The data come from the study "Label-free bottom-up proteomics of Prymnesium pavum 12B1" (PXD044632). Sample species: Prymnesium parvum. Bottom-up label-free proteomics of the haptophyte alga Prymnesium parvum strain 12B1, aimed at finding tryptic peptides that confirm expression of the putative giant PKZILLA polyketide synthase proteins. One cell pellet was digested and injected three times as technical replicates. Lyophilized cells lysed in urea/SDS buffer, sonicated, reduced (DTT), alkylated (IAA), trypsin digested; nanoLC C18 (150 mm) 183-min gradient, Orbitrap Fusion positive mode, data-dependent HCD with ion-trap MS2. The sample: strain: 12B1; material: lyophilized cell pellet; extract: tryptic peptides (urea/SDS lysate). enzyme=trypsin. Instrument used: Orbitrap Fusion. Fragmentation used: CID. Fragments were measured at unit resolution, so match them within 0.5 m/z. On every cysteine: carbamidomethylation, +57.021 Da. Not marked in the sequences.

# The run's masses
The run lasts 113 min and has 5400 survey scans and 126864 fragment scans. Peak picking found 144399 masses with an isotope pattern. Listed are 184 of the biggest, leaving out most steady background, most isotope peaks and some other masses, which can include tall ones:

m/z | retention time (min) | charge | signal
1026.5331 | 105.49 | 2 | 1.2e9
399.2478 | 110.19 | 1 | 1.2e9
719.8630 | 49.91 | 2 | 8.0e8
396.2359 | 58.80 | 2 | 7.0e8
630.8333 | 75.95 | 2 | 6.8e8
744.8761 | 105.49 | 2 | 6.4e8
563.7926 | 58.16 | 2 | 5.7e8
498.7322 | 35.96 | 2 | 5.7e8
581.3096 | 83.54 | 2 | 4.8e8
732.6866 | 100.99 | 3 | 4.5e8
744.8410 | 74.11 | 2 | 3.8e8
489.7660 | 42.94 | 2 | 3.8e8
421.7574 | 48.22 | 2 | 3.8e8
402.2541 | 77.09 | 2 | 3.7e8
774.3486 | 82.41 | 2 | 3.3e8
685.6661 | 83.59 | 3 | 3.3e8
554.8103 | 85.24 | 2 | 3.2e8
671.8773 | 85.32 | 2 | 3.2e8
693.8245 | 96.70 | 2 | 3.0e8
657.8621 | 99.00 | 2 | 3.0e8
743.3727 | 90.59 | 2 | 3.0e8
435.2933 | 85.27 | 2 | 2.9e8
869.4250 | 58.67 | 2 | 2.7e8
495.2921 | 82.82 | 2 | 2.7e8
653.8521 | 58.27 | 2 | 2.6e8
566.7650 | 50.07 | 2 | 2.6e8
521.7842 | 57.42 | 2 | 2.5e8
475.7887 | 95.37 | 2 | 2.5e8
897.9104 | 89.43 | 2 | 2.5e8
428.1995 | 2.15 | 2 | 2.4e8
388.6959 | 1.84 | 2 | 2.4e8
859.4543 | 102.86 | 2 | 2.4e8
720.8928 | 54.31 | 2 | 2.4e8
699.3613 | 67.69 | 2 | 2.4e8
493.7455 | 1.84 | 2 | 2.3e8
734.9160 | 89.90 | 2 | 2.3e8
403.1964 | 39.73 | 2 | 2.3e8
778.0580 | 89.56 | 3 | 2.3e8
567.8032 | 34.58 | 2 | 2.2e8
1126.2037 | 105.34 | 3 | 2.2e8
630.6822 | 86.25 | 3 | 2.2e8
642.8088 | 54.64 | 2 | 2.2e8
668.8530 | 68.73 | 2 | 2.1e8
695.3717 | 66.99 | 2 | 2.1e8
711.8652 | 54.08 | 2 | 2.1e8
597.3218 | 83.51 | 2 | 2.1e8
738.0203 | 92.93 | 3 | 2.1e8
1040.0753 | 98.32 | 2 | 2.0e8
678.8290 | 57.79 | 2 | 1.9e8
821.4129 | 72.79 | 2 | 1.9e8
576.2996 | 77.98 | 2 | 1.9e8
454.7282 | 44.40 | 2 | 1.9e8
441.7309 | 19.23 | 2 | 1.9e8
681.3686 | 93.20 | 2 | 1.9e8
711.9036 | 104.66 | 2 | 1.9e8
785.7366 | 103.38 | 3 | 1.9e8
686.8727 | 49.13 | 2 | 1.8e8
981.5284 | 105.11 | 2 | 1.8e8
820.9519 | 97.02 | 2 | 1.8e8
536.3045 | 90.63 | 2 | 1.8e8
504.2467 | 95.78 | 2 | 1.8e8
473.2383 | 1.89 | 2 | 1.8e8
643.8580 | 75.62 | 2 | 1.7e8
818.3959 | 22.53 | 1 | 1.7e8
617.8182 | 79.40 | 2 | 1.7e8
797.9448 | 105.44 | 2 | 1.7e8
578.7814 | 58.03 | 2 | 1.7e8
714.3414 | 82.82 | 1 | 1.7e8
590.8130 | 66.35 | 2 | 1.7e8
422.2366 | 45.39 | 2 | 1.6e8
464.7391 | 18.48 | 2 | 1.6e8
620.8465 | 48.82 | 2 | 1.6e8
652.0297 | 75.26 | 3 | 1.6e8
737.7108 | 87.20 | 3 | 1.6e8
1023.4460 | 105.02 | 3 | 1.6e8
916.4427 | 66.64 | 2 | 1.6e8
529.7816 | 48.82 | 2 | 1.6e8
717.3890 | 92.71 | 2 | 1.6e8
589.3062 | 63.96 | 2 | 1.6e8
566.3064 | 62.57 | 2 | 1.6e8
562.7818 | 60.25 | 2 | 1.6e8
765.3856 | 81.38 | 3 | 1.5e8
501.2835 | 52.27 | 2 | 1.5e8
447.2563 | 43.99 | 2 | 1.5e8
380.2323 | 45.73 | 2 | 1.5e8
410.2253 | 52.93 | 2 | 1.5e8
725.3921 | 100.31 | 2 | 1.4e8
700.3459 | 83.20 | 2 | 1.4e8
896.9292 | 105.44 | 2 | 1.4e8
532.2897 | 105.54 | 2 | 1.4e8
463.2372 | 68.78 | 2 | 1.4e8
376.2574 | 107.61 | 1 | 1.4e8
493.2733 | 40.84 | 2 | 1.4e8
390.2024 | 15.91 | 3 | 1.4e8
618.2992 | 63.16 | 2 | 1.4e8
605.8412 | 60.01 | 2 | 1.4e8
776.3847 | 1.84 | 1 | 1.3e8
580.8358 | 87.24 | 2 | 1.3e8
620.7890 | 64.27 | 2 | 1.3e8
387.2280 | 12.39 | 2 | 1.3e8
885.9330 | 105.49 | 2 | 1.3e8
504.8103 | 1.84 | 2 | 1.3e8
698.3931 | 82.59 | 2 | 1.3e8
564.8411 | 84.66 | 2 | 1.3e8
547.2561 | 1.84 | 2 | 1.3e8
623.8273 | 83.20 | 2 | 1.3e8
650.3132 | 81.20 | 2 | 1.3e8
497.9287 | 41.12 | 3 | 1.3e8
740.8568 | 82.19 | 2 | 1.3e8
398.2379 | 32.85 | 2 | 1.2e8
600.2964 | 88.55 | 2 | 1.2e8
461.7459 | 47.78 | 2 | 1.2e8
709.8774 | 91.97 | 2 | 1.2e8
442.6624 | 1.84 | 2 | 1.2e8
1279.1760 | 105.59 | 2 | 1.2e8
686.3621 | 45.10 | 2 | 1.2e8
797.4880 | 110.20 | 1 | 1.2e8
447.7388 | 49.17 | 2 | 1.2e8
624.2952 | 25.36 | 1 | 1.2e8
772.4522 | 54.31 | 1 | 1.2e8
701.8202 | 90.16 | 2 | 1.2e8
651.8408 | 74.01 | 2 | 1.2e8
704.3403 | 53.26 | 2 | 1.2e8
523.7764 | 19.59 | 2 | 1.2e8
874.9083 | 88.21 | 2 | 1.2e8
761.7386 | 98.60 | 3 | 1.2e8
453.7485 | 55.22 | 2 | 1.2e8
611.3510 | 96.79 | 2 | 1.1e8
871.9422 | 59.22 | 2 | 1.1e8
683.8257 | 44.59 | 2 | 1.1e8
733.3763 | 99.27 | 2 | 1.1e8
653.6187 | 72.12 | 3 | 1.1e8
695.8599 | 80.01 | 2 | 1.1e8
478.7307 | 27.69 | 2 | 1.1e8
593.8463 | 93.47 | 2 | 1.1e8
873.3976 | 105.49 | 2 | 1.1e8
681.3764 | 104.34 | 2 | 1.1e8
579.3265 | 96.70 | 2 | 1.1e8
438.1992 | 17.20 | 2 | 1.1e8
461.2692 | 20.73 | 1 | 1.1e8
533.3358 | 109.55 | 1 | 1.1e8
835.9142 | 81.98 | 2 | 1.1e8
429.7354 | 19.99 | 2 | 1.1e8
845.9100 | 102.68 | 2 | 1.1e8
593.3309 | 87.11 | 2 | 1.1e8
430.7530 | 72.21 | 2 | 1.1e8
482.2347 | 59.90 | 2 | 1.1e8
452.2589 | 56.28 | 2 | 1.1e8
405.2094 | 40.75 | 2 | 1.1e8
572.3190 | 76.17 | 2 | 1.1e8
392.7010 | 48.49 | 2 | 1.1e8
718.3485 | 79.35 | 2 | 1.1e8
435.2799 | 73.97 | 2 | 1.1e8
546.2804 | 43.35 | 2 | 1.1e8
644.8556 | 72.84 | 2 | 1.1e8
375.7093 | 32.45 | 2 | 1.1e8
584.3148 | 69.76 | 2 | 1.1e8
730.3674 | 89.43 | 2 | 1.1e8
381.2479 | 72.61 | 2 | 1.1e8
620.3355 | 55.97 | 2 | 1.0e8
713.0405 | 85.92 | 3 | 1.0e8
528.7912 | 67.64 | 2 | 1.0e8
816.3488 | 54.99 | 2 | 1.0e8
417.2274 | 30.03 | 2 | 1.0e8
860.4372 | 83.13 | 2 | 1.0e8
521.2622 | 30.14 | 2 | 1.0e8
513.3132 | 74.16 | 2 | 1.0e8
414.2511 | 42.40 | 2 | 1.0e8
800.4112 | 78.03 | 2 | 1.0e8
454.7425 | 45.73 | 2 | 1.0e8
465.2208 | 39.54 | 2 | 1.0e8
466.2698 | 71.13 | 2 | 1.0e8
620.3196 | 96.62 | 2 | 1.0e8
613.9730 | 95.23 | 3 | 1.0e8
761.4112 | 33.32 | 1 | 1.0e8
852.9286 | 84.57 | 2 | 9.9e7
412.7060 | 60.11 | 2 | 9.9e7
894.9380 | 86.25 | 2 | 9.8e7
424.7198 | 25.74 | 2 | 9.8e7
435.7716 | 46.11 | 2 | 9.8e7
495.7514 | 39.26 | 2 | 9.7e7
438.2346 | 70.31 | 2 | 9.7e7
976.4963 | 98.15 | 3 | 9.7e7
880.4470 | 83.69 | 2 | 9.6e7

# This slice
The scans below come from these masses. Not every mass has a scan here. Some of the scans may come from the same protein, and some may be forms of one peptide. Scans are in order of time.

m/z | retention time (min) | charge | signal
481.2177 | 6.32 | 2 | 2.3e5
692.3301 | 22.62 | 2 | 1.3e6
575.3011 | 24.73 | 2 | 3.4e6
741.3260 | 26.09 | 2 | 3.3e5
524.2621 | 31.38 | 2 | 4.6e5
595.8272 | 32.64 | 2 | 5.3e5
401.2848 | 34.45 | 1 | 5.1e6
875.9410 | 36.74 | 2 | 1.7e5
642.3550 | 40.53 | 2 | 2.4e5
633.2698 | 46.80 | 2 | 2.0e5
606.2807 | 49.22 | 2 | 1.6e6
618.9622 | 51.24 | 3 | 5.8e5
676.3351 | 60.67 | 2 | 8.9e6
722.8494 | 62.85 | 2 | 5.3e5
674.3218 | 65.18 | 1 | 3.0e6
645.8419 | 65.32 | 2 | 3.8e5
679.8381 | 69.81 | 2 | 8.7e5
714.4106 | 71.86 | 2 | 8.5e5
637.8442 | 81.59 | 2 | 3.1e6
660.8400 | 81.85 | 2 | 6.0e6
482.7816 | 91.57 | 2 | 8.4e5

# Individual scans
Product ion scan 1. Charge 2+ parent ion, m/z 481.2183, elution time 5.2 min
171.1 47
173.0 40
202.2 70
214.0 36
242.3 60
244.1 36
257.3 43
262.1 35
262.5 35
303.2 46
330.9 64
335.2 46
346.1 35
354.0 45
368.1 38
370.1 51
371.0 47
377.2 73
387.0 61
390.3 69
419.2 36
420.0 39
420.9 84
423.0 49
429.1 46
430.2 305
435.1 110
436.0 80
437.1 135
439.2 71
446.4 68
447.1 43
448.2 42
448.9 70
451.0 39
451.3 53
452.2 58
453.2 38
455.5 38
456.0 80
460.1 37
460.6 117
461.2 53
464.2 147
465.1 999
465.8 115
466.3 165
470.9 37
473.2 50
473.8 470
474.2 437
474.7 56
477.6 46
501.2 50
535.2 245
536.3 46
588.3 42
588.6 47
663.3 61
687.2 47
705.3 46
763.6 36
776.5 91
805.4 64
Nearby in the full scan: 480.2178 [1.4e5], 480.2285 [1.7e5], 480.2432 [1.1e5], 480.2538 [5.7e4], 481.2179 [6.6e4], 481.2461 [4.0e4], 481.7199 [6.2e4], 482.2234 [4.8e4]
Peak labels: no assignments
Potential peptides: none found

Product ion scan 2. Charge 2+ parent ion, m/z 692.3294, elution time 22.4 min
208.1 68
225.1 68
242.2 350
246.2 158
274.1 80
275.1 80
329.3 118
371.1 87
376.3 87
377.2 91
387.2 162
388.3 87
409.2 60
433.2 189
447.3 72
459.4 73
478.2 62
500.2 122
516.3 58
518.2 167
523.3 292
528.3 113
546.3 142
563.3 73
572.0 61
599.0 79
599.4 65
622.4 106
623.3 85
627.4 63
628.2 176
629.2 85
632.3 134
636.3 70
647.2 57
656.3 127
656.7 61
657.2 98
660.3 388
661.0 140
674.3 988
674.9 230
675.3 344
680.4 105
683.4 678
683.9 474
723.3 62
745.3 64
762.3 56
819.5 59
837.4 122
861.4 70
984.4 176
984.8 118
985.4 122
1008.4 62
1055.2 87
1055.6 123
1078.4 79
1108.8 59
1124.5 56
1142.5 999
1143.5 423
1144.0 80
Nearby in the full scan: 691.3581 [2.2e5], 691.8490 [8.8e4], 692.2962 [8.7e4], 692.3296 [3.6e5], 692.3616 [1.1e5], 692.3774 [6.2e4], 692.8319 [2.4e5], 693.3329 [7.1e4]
Peak labels: 225.1 = b2-NH3 | 242.2 = b2 | 329.3 = b3 | 376.3 = y4 | 523.3 = y5 | 528.3 = y10++ | 572.0 = y11++ | 622.4 = y6 | 683.4 = precursor-H2O++ | 723.3 = y7 | 745.3 = b7-NH3 | 762.3 = b7 | 819.5 = y8-H2O | 837.4 = y8 | 861.4 = b8 | 984.4 = y9 | 1008.4 = b9 | 1055.6 = y10 | 1124.5 = y11-H2O | 1142.5 = y11 | 1143.5 = y11 iso1
Potential peptides:
* IQSAM(ox)NTVM(ox)GTAK (prob. 0.99)

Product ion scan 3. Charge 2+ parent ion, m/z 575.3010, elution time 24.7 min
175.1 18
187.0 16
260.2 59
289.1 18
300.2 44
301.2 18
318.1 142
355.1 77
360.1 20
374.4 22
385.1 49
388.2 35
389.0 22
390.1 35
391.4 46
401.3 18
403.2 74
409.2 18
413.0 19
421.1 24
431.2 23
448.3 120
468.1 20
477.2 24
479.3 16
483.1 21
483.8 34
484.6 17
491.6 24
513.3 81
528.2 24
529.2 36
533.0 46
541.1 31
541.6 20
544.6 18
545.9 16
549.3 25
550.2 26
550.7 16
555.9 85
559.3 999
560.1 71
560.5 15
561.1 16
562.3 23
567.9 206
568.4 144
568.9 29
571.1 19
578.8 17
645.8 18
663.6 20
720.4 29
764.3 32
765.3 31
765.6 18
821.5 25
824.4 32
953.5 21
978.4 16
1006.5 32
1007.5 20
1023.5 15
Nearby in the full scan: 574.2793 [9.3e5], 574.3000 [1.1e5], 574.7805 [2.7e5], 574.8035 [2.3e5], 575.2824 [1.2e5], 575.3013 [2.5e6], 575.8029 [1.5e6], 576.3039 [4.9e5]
Peak labels: no assignments
Potential peptides: no peptide assigned

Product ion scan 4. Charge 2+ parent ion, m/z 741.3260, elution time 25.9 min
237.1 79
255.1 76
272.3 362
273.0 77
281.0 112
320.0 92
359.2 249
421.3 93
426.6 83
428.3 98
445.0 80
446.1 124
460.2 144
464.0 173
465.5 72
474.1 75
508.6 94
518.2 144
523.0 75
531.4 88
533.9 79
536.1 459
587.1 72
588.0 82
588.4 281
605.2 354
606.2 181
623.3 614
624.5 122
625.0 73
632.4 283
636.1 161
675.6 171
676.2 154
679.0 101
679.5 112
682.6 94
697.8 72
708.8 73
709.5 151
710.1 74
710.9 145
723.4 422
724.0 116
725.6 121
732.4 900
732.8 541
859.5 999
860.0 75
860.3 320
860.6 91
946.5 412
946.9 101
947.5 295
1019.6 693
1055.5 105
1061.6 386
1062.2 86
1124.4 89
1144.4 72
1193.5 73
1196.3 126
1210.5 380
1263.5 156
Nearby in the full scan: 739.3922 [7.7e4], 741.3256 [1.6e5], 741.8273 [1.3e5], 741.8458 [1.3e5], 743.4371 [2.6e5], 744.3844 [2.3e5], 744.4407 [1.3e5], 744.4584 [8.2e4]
Peak labels: 255.1 = y2-NH3 | 272.3 = y2 | 320.0 = b3 | 359.2 = y3 | 421.3 = b4 | 460.2 = y4 | 474.1 = y9++ | 518.2 = b5-H2O | 531.4 = y10++ | 536.1 = b5 | 588.4 = y5 | 605.2 = b6-H2O | 606.2 = b6-H2O iso1 | 623.3 = b6 | 624.5 = b6 iso1 | 632.4 = y12++ | 675.6 = y6 | 697.8 = y13++ | 732.4 = precursor-H2O++ | 859.5 = y8 | 946.5 = y9 | 1061.6 = y10 | 1144.4 = y11-H2O | 1193.5 = b12-NH3 | 1210.5 = b12 | 1263.5 = y12
Potential peptides:
* SMTTDSPSSQTSPR (prob. 0.99)

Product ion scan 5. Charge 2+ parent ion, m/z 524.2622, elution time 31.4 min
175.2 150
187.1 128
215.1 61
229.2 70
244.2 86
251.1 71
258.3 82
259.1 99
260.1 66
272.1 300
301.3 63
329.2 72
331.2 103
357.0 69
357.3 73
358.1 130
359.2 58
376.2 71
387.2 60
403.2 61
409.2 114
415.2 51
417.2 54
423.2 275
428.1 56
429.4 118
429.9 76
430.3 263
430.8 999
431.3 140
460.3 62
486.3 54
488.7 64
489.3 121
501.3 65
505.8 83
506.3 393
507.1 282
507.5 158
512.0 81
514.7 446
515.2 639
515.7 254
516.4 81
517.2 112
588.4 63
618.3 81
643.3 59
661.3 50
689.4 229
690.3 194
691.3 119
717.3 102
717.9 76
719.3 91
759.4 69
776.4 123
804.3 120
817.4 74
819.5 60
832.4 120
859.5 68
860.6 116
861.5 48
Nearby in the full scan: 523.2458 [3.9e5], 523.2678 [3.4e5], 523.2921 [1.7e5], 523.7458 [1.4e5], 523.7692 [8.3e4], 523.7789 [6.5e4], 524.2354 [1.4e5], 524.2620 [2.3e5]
Peak labels: no assignments
Potential peptides: not identified

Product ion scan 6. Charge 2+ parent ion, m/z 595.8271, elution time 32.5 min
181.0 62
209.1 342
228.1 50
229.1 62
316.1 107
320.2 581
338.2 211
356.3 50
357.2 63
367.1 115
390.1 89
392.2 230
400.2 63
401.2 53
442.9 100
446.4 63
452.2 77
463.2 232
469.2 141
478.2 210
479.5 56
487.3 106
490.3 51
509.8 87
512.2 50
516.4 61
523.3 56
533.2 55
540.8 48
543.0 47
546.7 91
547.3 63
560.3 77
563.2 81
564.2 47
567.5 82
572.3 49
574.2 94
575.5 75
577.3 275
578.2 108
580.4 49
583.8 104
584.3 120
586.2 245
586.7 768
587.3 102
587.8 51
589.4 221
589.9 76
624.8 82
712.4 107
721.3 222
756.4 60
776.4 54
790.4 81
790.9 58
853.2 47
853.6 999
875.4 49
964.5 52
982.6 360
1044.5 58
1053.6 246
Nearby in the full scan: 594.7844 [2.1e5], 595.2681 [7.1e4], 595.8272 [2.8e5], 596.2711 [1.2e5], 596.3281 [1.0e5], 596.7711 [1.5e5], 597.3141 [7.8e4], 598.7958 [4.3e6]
Peak labels: 181.0 = a2 | 209.1 = b2 | 320.2 = b3-H2O | 338.2 = b3 | 390.1 = y4 | 487.3 = b10++ | 586.7 = precursor-H2O++ | 756.4 = y8 | 853.6 = y9 | 964.5 = y10-H2O | 982.6 = y10 | 1044.5 = b11 | 1053.6 = y11
Potential peptides:
* HAEPPLGVTAAK (prob. 0.99)

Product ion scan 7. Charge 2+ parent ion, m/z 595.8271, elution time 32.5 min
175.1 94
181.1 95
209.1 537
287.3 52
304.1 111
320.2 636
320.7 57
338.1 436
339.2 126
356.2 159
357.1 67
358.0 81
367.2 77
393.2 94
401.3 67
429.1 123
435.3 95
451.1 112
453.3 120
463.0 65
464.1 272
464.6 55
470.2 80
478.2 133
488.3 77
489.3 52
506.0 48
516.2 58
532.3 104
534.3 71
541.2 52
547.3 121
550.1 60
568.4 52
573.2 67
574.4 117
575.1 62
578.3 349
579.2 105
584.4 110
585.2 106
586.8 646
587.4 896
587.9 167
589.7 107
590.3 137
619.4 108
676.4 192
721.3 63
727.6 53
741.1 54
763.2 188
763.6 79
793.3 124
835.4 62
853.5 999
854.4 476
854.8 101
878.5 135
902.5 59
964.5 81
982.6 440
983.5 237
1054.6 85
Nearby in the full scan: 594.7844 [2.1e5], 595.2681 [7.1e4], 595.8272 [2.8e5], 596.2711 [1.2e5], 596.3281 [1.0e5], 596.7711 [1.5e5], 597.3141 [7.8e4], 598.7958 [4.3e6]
Same precursor as scan 6 and at about the same time. Shared peaks include that scan's b2, b3, y9 and y10.
Peak labels: 181.1 = a2 | 209.1 = b2 | 320.2 = b3-H2O | 338.1 = b3 | 435.3 = b4 | 532.3 = b5 | 586.8 = precursor-H2O++ | 835.4 = y9-H2O | 853.5 = y9 | 854.4 = y9 iso1 | 902.5 = b9 | 964.5 = y10-H2O | 982.6 = y10 | 983.5 = y10 iso1
Potential peptides:
* HAEPPLGVTAAK (prob. 0.99)

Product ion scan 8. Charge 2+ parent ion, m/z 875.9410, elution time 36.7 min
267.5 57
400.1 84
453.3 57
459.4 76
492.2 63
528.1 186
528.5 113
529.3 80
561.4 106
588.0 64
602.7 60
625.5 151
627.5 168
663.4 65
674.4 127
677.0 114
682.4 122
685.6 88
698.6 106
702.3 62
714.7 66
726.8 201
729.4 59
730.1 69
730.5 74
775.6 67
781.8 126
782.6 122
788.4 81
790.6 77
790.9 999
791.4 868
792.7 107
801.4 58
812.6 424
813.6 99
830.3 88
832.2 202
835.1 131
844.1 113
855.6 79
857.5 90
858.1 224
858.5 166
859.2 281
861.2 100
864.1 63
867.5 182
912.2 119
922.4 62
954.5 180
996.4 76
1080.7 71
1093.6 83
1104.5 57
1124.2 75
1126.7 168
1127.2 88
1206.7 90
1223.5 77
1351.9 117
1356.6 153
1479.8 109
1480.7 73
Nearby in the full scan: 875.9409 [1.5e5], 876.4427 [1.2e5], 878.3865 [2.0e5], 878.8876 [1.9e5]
Peak labels: 400.1 = y3 | 453.3 = b5 | 528.5 = y4 | 625.5 = b7 | 627.5 = y5 | 682.4 = b8 | 790.9 = y15++ | 954.5 = y8 | 996.4 = b11 | 1126.7 = y10 | 1206.7 = b13-NH3 | 1223.5 = b13 | 1351.9 = b14 | 1479.8 = b15 | 1480.7 = b15 iso1
Potential peptides:
* AVPQGTAGDAQQVQQPR (prob. 0.99)

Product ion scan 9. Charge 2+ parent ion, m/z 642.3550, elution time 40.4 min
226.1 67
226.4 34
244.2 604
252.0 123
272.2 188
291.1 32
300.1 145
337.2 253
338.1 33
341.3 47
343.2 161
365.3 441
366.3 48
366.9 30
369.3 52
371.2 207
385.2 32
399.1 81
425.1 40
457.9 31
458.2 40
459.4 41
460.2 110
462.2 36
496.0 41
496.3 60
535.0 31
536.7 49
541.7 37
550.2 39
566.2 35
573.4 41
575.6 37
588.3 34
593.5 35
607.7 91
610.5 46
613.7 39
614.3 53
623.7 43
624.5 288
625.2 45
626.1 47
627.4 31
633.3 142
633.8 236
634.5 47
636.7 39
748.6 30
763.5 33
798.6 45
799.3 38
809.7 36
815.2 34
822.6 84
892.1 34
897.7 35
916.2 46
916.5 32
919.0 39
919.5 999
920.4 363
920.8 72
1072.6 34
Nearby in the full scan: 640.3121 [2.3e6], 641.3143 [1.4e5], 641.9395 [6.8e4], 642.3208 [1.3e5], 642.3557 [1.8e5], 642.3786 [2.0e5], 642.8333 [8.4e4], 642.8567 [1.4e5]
Peak labels: 252.0 = b3 | 337.2 = a4 | 365.3 = b4 | 366.3 = b4 iso1 | 385.2 = y3-H2O | 460.2 = y8++ | 462.2 = b5 | 633.3 = precursor-H2O++ | 822.6 = y7 | 919.5 = y8 | 920.4 = y8 iso1
Potential peptides:
* GPPLPPPPQQQK (prob. 0.80)

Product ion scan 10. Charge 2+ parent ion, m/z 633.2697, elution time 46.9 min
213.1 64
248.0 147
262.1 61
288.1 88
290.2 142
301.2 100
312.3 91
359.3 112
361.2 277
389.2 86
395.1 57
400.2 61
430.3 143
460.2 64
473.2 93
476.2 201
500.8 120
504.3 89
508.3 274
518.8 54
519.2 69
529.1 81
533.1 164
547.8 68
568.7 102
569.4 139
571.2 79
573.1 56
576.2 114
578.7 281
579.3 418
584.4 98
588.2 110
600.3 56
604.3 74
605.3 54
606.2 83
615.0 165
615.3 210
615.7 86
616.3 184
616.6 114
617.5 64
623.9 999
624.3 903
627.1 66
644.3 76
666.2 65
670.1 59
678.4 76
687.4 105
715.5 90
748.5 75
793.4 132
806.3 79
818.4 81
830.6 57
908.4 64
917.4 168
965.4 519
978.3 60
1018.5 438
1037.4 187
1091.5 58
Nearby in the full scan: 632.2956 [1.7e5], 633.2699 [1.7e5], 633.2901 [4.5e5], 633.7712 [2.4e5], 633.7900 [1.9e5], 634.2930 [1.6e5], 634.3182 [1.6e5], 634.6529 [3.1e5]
Peak labels: 290.2 = y2 | 301.2 = b3 | 361.2 = y3 | 473.2 = b5 | 508.3 = y4 | 547.8 = y10++ | 571.2 = b6-NH3 | 576.2 = y11++ | 579.3 = y5 | 588.2 = b6 | 623.9 = precursor-H2O++ | 678.4 = y6 | 687.4 = b7 | 793.4 = y7 | 908.4 = y8 | 965.4 = y9 | 1091.5 = b11
Potential peptides:
* NGEGDDVAFADR (prob. 0.99)

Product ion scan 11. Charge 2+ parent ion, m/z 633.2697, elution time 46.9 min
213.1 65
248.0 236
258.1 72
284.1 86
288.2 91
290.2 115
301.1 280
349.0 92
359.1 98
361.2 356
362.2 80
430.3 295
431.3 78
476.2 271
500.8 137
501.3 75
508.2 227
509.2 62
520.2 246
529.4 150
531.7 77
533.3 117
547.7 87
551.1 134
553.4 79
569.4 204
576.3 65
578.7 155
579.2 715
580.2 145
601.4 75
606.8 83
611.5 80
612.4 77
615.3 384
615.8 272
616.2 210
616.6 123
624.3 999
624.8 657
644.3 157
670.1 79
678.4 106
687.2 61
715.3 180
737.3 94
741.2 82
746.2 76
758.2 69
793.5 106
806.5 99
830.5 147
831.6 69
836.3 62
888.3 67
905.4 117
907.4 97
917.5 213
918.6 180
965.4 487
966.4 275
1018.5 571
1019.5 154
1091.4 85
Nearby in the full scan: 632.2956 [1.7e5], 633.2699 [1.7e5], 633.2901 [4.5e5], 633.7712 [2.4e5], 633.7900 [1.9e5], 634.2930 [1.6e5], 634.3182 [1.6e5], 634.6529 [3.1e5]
Same precursor as scan 10 and at about the same time. Shared peaks include that scan's y3, y4, y5, y6, y7, y9, y10++ and y11++.
Peak labels: 284.1 = b3-NH3 | 290.2 = y2 | 301.1 = b3 | 361.2 = y3 | 362.2 = y3 iso1 | 508.2 = y4 | 509.2 = y4 iso1 | 547.7 = y10++ | 576.3 = y11++ | 579.2 = y5 | 580.2 = y5 iso1 | 624.3 = precursor-H2O++ | 670.1 = b7-NH3 | 678.4 = y6 | 687.2 = b7 | 741.2 = b8-NH3 | 758.2 = b8 | 793.5 = y7 | 888.3 = b9-NH3 | 905.4 = b9 | 965.4 = y9 | 966.4 = y9 iso1 | 1091.4 = b11
Potential peptides:
* NGEGDDVAFADR (prob. 0.99)

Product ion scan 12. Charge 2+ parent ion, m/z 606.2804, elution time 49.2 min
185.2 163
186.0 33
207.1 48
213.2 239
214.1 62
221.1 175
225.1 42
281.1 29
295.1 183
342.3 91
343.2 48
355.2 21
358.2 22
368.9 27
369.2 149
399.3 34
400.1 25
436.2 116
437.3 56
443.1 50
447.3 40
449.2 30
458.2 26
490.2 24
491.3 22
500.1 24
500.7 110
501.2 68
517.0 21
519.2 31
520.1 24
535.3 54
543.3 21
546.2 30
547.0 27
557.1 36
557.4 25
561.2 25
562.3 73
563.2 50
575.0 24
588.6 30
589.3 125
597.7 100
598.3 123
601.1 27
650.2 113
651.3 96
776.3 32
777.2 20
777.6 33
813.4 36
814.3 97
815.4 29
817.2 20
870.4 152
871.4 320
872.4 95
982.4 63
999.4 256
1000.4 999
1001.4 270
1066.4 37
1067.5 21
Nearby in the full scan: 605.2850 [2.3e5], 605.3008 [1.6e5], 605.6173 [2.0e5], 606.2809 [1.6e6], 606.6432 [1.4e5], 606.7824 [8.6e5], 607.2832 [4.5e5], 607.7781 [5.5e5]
Peak labels: no assignments
Potential peptides: no reliable match

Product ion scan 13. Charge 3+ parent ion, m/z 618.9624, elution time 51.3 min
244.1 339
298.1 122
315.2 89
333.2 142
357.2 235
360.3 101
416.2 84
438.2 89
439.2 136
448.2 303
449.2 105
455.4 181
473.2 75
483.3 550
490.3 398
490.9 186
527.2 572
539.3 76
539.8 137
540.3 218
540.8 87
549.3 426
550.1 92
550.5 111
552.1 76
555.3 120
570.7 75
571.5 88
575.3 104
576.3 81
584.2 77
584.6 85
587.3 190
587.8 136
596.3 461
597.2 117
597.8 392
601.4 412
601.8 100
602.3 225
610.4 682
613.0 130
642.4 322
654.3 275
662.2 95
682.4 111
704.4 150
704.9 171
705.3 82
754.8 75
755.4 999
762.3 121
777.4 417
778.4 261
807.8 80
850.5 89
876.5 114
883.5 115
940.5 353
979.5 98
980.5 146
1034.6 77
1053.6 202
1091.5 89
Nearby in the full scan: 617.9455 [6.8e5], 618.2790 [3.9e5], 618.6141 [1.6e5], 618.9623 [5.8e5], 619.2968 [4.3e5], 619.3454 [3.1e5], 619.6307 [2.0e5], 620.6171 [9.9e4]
Peak labels: 315.2 = y3-H2O | 333.2 = y3 | 448.2 = y4 | 449.2 = y4 iso1 | 490.3 = b10++ | 539.8 = b11++ | 549.3 = y5 | 587.3 = y11++ | 613.0 = precursor-H2O+++ | 654.3 = b13++ or a7 | 662.2 = y6 | 682.4 = b7 | 704.4 = b14++ | 777.4 = y7 | 778.4 = y7 iso1 | 850.5 = b9 | 876.5 = y8 | 979.5 = b10
Potential peptides:
* LSHASGEPAEVDLTDGTR (prob. 0.90)

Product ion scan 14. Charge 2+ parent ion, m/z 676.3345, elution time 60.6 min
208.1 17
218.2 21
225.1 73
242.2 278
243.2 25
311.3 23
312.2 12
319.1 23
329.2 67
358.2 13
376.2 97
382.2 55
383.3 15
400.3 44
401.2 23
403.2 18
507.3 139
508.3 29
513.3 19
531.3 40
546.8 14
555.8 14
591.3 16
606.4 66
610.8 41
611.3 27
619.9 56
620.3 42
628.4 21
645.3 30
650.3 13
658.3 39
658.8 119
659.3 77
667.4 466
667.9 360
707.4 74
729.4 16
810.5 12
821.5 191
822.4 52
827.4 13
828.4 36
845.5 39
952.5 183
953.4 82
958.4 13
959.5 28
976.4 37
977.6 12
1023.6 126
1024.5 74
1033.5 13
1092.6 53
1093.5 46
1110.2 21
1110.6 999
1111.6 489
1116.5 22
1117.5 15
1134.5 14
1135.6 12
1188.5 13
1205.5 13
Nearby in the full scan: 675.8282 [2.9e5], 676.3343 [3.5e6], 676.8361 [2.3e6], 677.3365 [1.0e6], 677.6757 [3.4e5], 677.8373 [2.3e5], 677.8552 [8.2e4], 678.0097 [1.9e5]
Relative to scan 2, the neutral mass is about 31.99 Da lighter. The peaks in common include that scan's b2, b3 and y4. Shifted by that mass: that scan's b9 to 976.4, y9 to 952.5, y10 to 1023.6, y11 to 1110.6.
Peak labels: 218.2 = y2 | 225.1 = b2-NH3 | 242.2 = b2 | 311.3 = b3-H2O | 319.1 = y3 | 329.2 = b3 | 376.2 = y4 | 382.2 = b4-H2O | 400.3 = b4 | 507.3 = y5 | 508.3 = y5 iso1 | 531.3 = b5 | 606.4 = y6 | 619.9 = y12++ | 628.4 = b6-NH3 | 645.3 = b6 | 667.4 = precursor-H2O++ | 707.4 = y7 | 821.5 = y8 | 822.4 = y8 iso1 | 827.4 = b8-H2O | 828.4 = b8-NH3 | 845.5 = b8 | 952.5 = y9 | 953.4 = y9 iso1 | 959.5 = b9-NH3 | 976.4 = b9 | 977.6 = b9 iso1 | 1023.6 = y10 | 1024.5 = y10 iso1 | 1033.5 = b10 | 1092.6 = y11-H2O | 1110.6 = y11 | 1111.6 = y11 iso1 | 1116.5 = b11-H2O | 1134.5 = b11 | 1135.6 = b11 iso1
Potential peptides:
* IQSAMNTVMGTAK (prob. 0.99)

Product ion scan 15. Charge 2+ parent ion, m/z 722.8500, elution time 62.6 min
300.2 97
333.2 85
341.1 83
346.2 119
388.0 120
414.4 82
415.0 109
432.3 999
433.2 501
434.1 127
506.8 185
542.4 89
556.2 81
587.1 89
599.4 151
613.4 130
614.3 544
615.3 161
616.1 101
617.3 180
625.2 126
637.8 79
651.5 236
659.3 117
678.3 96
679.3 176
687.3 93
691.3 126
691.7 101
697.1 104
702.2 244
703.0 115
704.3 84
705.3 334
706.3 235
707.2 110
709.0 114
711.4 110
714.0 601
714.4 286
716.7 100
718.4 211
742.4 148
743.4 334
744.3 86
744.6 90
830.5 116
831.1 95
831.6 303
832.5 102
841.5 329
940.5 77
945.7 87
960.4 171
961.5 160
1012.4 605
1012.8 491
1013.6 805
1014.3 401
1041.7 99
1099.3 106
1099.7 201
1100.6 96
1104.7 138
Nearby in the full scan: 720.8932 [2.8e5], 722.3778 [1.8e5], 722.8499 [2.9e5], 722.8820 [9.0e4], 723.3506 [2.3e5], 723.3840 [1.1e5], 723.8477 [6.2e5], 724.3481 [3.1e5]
Peak labels: 346.2 = b3 | 432.3 = y4 | 506.8 = y10++ | 702.2 = b7 | 703.0 = b7 iso1 | 714.0 = precursor-H2O++ | 743.4 = y7 | 744.3 = y7 iso1 | 1012.4 = y10 | 1013.6 = b10 | 1099.7 = y11 | 1100.6 = y11 iso1
Potential peptides:
* MDVSPGDPTLPSTK (prob. 0.90)

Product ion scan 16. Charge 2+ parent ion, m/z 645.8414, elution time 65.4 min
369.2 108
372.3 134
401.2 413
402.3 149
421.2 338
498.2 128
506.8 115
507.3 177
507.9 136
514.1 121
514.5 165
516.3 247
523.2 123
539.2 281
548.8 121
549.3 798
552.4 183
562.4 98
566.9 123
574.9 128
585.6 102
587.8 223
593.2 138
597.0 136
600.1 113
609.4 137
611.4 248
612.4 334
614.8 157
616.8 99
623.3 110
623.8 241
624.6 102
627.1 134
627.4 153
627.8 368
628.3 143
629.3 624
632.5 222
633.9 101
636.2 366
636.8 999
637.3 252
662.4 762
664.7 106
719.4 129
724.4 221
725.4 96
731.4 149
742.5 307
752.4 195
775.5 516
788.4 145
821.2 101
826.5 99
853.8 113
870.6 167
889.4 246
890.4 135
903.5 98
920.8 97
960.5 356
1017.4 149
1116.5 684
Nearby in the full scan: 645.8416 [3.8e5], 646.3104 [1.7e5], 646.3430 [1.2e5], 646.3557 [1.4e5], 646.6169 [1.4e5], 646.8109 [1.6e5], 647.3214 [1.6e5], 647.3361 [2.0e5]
Peak labels: 421.2 = y3 | 498.2 = b6-H2O | 516.3 = b6 | 549.3 = y4 | 566.9 = y10++ | 611.4 = b7-H2O | 629.3 = b7 | 636.8 = precursor-H2O++ | 662.4 = y5 | 724.4 = b8-H2O | 725.4 = b8-H2O iso1 | 742.5 = b8 | 775.5 = y6 | 870.6 = b9 | 903.5 = y7 | 960.5 = y8 | 1017.4 = b10 | 1116.5 = b11
Potential peptides:
* GTTAGQIIQM(ox)VR (prob. 0.99)

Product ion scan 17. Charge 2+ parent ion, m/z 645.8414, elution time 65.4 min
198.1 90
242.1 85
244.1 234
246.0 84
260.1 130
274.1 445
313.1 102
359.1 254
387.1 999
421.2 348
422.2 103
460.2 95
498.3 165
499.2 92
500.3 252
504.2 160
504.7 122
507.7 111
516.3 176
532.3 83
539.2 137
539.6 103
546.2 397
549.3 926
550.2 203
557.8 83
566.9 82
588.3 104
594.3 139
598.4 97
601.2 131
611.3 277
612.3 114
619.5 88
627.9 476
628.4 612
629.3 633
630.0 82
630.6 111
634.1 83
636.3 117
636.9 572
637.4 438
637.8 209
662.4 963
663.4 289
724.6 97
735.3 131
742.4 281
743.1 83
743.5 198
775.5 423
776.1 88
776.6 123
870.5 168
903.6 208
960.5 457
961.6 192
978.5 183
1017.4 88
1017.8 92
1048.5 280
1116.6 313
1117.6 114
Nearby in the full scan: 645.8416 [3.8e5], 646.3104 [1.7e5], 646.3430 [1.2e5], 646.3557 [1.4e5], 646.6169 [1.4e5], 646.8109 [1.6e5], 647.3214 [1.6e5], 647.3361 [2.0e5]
Same precursor as scan 16 and at about the same time. The peaks in common include scan 16's b11, y3, y4, y5, y6, y7, y8 and y10++.
Peak labels: 242.1 = b3-H2O | 260.1 = b3 | 274.1 = y2 | 313.1 = b4-H2O | 421.2 = y3 | 422.2 = y3 iso1 | 498.3 = b6-H2O | 516.3 = b6 | 532.3 = y4-NH3 | 549.3 = y4 | 550.2 = y4 iso1 | 566.9 = y10++ | 611.3 = b7-H2O | 612.3 = b7-H2O iso1 | 629.3 = b7 | 636.9 = precursor-H2O++ | 662.4 = y5 | 663.4 = y5 iso1 | 742.4 = b8 | 775.5 = y6 | 870.5 = b9 | 903.6 = y7 | 960.5 = y8 | 961.6 = y8 iso1 | 1017.4 = b10 | 1116.6 = b11 | 1117.6 = b11 iso1
Potential peptides:
* GTTAGQIIQM(ox)VR (prob. 0.99)

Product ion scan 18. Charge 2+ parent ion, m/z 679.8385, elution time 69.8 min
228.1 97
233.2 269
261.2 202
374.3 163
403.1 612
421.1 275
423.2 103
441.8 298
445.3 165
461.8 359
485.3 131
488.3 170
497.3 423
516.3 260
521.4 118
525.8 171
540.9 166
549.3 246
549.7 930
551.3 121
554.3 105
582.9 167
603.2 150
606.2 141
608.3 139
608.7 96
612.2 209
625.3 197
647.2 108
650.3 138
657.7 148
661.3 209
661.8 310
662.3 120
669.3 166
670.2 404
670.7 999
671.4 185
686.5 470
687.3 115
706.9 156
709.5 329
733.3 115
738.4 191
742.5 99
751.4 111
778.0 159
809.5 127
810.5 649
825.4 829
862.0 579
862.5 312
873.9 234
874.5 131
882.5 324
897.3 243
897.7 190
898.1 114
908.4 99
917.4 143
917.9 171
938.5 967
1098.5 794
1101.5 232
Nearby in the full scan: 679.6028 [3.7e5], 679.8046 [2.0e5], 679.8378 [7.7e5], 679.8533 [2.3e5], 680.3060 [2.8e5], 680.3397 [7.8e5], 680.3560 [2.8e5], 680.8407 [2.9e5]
Peak labels: 233.2 = a2 | 261.2 = b2 | 374.3 = y3 | 403.1 = b3-H2O | 421.1 = b3 | 445.3 = y4 | 549.3 = b5 | 549.7 = y10++ | 608.3 = y5 | 650.3 = b6 | 670.7 = precursor-H2O++ | 709.5 = y6 | 733.3 = b7-H2O | 751.4 = b7 | 810.5 = y7 | 938.5 = y9 | 1098.5 = y10
Potential peptides:
* FICGATTYANLK (prob. 0.99)

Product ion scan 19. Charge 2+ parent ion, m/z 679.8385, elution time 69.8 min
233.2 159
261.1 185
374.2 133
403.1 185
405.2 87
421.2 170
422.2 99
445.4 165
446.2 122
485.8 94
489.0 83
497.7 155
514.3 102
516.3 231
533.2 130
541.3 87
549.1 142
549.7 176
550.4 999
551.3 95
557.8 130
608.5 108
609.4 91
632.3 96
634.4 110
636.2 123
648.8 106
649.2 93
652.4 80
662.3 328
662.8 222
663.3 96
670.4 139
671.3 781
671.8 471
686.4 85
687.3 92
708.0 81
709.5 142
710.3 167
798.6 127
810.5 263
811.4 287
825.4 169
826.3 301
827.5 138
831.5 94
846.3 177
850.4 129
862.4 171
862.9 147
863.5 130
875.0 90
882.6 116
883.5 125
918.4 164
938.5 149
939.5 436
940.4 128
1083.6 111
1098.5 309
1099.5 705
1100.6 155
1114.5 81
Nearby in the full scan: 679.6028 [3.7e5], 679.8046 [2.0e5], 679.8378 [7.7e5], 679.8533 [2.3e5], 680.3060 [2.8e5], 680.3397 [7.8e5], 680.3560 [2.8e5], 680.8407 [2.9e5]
The same precursor as scan 18 and at about the same time. Recurring here: scan 18's b2, b3, y3, y4, y6, y7, y9 and y10.
Peak labels: 233.2 = a2 | 261.1 = b2 | 374.2 = y3 | 421.2 = b3 | 445.4 = y4 | 632.3 = b6-H2O | 709.5 = y6 | 810.5 = y7 | 938.5 = y9 | 1098.5 = y10 | 1099.5 = b10 | 1100.6 = b10 iso1
Potential peptides:
* FICGATTYANLK (prob. 0.99)

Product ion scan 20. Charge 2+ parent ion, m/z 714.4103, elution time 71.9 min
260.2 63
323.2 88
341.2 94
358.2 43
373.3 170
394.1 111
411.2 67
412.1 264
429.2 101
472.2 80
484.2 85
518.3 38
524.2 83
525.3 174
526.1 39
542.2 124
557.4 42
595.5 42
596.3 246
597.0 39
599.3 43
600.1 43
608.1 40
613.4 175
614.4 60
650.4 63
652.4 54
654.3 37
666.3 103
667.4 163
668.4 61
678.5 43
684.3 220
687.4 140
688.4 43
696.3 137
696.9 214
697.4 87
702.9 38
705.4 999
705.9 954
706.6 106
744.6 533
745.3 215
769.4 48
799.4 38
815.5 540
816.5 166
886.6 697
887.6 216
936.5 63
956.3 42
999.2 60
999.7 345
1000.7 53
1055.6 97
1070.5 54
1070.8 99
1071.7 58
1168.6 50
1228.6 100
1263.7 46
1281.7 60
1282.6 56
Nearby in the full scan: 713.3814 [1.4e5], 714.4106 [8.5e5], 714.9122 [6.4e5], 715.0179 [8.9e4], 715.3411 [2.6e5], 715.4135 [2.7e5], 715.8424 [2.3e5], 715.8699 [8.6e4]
Peak labels: 260.2 = y2 | 341.2 = b4-NH3 | 358.2 = b4 | 373.3 = y3 | 411.2 = b5-H2O | 412.1 = b5-NH3 | 429.2 = b5 | 472.2 = y4 | 524.2 = b6-H2O | 525.3 = b6-NH3 | 542.2 = b6 | 595.5 = b7-H2O | 596.3 = b7-NH3 | 613.4 = b7 | 614.4 = b7 iso1 | 650.4 = y14++ | 666.3 = b8-H2O | 667.4 = b8-NH3 | 668.4 = b8-NH3 iso1 | 684.3 = b8 | 687.4 = y6 | 688.4 = y6 iso1 | 705.4 = precursor-H2O++ | 744.6 = y7 | 815.5 = y8 | 816.5 = y8 iso1 | 886.6 = y9 | 887.6 = y9 iso1 | 956.3 = b11 | 999.7 = y10 | 1000.7 = y10 iso1 | 1055.6 = b12 | 1070.8 = y11 | 1071.7 = y11 iso1 | 1168.6 = b13 | 1228.6 = y13 | 1263.7 = b14-H2O | 1281.7 = b14 | 1282.6 = b14 iso1
Potential peptides:
* QAGTALAAGNTVLLK (prob. 0.99)

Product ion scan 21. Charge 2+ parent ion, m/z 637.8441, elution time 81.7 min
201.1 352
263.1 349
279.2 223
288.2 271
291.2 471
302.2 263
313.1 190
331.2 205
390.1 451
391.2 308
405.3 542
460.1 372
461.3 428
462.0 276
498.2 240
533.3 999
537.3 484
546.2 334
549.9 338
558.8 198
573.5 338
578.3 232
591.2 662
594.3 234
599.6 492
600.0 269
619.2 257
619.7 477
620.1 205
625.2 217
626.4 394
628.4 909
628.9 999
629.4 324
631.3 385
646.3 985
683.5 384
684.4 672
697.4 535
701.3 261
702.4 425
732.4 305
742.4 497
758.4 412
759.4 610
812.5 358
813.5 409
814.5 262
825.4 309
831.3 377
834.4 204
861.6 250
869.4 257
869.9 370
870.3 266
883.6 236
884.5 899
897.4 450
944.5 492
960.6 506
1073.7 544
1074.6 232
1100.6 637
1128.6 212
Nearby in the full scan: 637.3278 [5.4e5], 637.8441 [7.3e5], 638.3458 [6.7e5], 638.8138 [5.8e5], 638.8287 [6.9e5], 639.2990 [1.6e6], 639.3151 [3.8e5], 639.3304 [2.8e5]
Relative to scan 16, this peptide measures about 15.99 Da lighter. Shared peaks include that scan's b8. Shifted by that mass: scan 16's b11 to 1100.6, y3 to 405.3, y4 to 533.3, y5 to 646.3, y6 to 759.4.
Peak labels: 313.1 = b4-H2O | 331.2 = b4 | 405.3 = y3 | 498.2 = b6-H2O | 533.3 = y4 | 558.8 = y10++ | 628.9 = precursor-H2O++ | 646.3 = y5 | 742.4 = b8 | 759.4 = y6 | 944.5 = y8 | 1100.6 = b11
Potential peptides:
* GTTAGQIIQMVR (prob. 0.99)

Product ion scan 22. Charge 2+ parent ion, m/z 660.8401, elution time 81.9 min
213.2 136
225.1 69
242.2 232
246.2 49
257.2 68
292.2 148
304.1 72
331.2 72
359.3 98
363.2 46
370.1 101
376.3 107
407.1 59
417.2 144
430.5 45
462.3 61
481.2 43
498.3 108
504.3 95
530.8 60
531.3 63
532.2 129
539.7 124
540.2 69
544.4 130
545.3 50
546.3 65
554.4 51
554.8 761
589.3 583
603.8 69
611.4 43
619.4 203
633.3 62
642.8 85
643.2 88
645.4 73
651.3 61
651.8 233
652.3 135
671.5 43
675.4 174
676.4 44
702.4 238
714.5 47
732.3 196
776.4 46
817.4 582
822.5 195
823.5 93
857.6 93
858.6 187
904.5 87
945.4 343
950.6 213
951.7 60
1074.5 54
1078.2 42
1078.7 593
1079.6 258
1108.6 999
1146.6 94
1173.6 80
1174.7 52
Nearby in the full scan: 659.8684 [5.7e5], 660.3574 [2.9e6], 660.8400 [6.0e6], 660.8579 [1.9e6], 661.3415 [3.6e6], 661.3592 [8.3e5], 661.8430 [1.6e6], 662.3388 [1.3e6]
Peak labels: 213.2 = b2 | 304.1 = y2 | 376.3 = b3 | 417.2 = y3 | 504.3 = b4 | 532.2 = y4 | 554.8 = y9++ | 589.3 = y5 | 611.4 = y10++ | 619.4 = b5 | 651.8 = precursor-H2O++ | 702.4 = y6 | 714.5 = b6-H2O | 732.3 = b6 | 817.4 = y7 | 904.5 = b8 | 945.4 = y8 | 1108.6 = y9 | 1146.6 = b10
Potential peptides:
* VIYQDLGDLER (prob. 0.99)

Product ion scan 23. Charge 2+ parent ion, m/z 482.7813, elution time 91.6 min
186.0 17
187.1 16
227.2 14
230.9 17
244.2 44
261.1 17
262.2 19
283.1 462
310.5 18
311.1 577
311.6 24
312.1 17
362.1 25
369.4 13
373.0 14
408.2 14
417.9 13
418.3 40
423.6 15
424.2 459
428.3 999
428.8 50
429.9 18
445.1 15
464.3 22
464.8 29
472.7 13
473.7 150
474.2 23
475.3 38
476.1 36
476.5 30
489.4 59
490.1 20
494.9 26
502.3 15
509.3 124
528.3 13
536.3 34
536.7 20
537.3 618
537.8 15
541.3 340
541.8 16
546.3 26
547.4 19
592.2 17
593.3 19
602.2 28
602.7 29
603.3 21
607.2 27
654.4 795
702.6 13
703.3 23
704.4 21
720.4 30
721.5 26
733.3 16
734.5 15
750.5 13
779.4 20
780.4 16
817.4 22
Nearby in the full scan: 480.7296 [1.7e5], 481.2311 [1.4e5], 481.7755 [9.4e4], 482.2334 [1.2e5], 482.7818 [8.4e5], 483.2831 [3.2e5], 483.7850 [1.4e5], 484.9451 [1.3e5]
Peak labels: 283.1 = a2 | 311.1 = b2 | 424.2 = b3 | 428.3 = y4 | 473.7 = precursor-H2O++ | 509.3 = a4 | 537.3 = b4 | 541.3 = y5 | 654.4 = y6 | 817.4 = y7
Potential peptides:
* FYLLPVGR (prob. 0.99)

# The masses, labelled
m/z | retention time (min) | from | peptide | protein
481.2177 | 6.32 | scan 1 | not assigned | -
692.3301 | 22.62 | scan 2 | IQSAM(ox)NTVM(ox)GTAK | 50S ribosomal protein L11, chloroplastic (A0AB34J561)
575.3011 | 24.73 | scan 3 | not assigned | -
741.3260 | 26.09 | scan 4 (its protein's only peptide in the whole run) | SMTTDSPSSQTSPR | DUSP domain-containing protein (A0AB34KA47) (rests on one peptide)
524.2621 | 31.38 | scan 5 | not assigned | -
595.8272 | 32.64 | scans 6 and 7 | HAEPPLGVTAAK | Uncharacterized protein (A0AB34IQI5)
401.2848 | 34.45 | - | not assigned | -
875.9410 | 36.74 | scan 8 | AVPQGTAGDAQQVQQPR | PPIase cyclophilin-type domain-containing protein (A0AB34IRT2)
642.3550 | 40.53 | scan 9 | GPPLPPPPQQQK (uncertain) | RNA polymerase II-associated factor 1 homolog (A0AB34K1H9), if the peptide is right
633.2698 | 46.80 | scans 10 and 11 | NGEGDDVAFADR | PPIase cyclophilin-type domain-containing protein (A0AB34IRT2)
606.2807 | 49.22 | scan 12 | not assigned | -
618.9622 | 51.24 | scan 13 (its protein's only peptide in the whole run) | LSHASGEPAEVDLTDGTR | Ubiquitin-like domain-containing protein (A0AB34IKU4) (rests on one peptide)
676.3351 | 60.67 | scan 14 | IQSAMNTVMGTAK | 50S ribosomal protein L11, chloroplastic (A0AB34J561)
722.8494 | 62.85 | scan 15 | MDVSPGDPTLPSTK | Aldehyde dehydrogenase domain-containing protein (A0AB34JST0)
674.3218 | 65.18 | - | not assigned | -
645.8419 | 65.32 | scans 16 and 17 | GTTAGQIIQM(ox)VR | Amidophosphoribosyltransferase (A0AB34JIM6)
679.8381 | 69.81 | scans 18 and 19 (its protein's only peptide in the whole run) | FICGATTYANLK | Thioredoxin domain-containing protein (A0AB34IPN4) (rests on one peptide)
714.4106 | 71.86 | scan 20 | QAGTALAAGNTVLLK | Aldehyde dehydrogenase domain-containing protein (A0AB34JST0)
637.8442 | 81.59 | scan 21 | GTTAGQIIQMVR | Amidophosphoribosyltransferase (A0AB34JIM6)
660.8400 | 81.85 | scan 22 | VIYQDLGDLER | Amidophosphoribosyltransferase (A0AB34JIM6)
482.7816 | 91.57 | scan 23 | FYLLPVGR | Uncharacterized protein (A0AB34IQI5)

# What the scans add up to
- Scans 6, 7 and 23: 2 peptides of Uncharacterized protein (AB1Y20_008446, A0AB34IQI5). These scans cover residues 358-369 and 527-534 of its 818 residues.
- Scans 8, 10 and 11: 2 peptides of PPIase cyclophilin-type domain-containing protein (AB1Y20_010800, A0AB34IRT2). These scans cover residues 275-286 and 308-324 of its 502 residues.
- Scans 15 and 20: 2 peptides of Aldehyde dehydrogenase domain-containing protein (AB1Y20_019788, A0AB34JST0). These scans cover residues 163-177 and 309-322 of its 479 residues.
- Scans 16, 17, 21 and 22: 2 peptides of Amidophosphoribosyltransferase (AB1Y20_022375, A0AB34JIM6). These scans cover residues 432-443 and 495-505 of its 582 residues.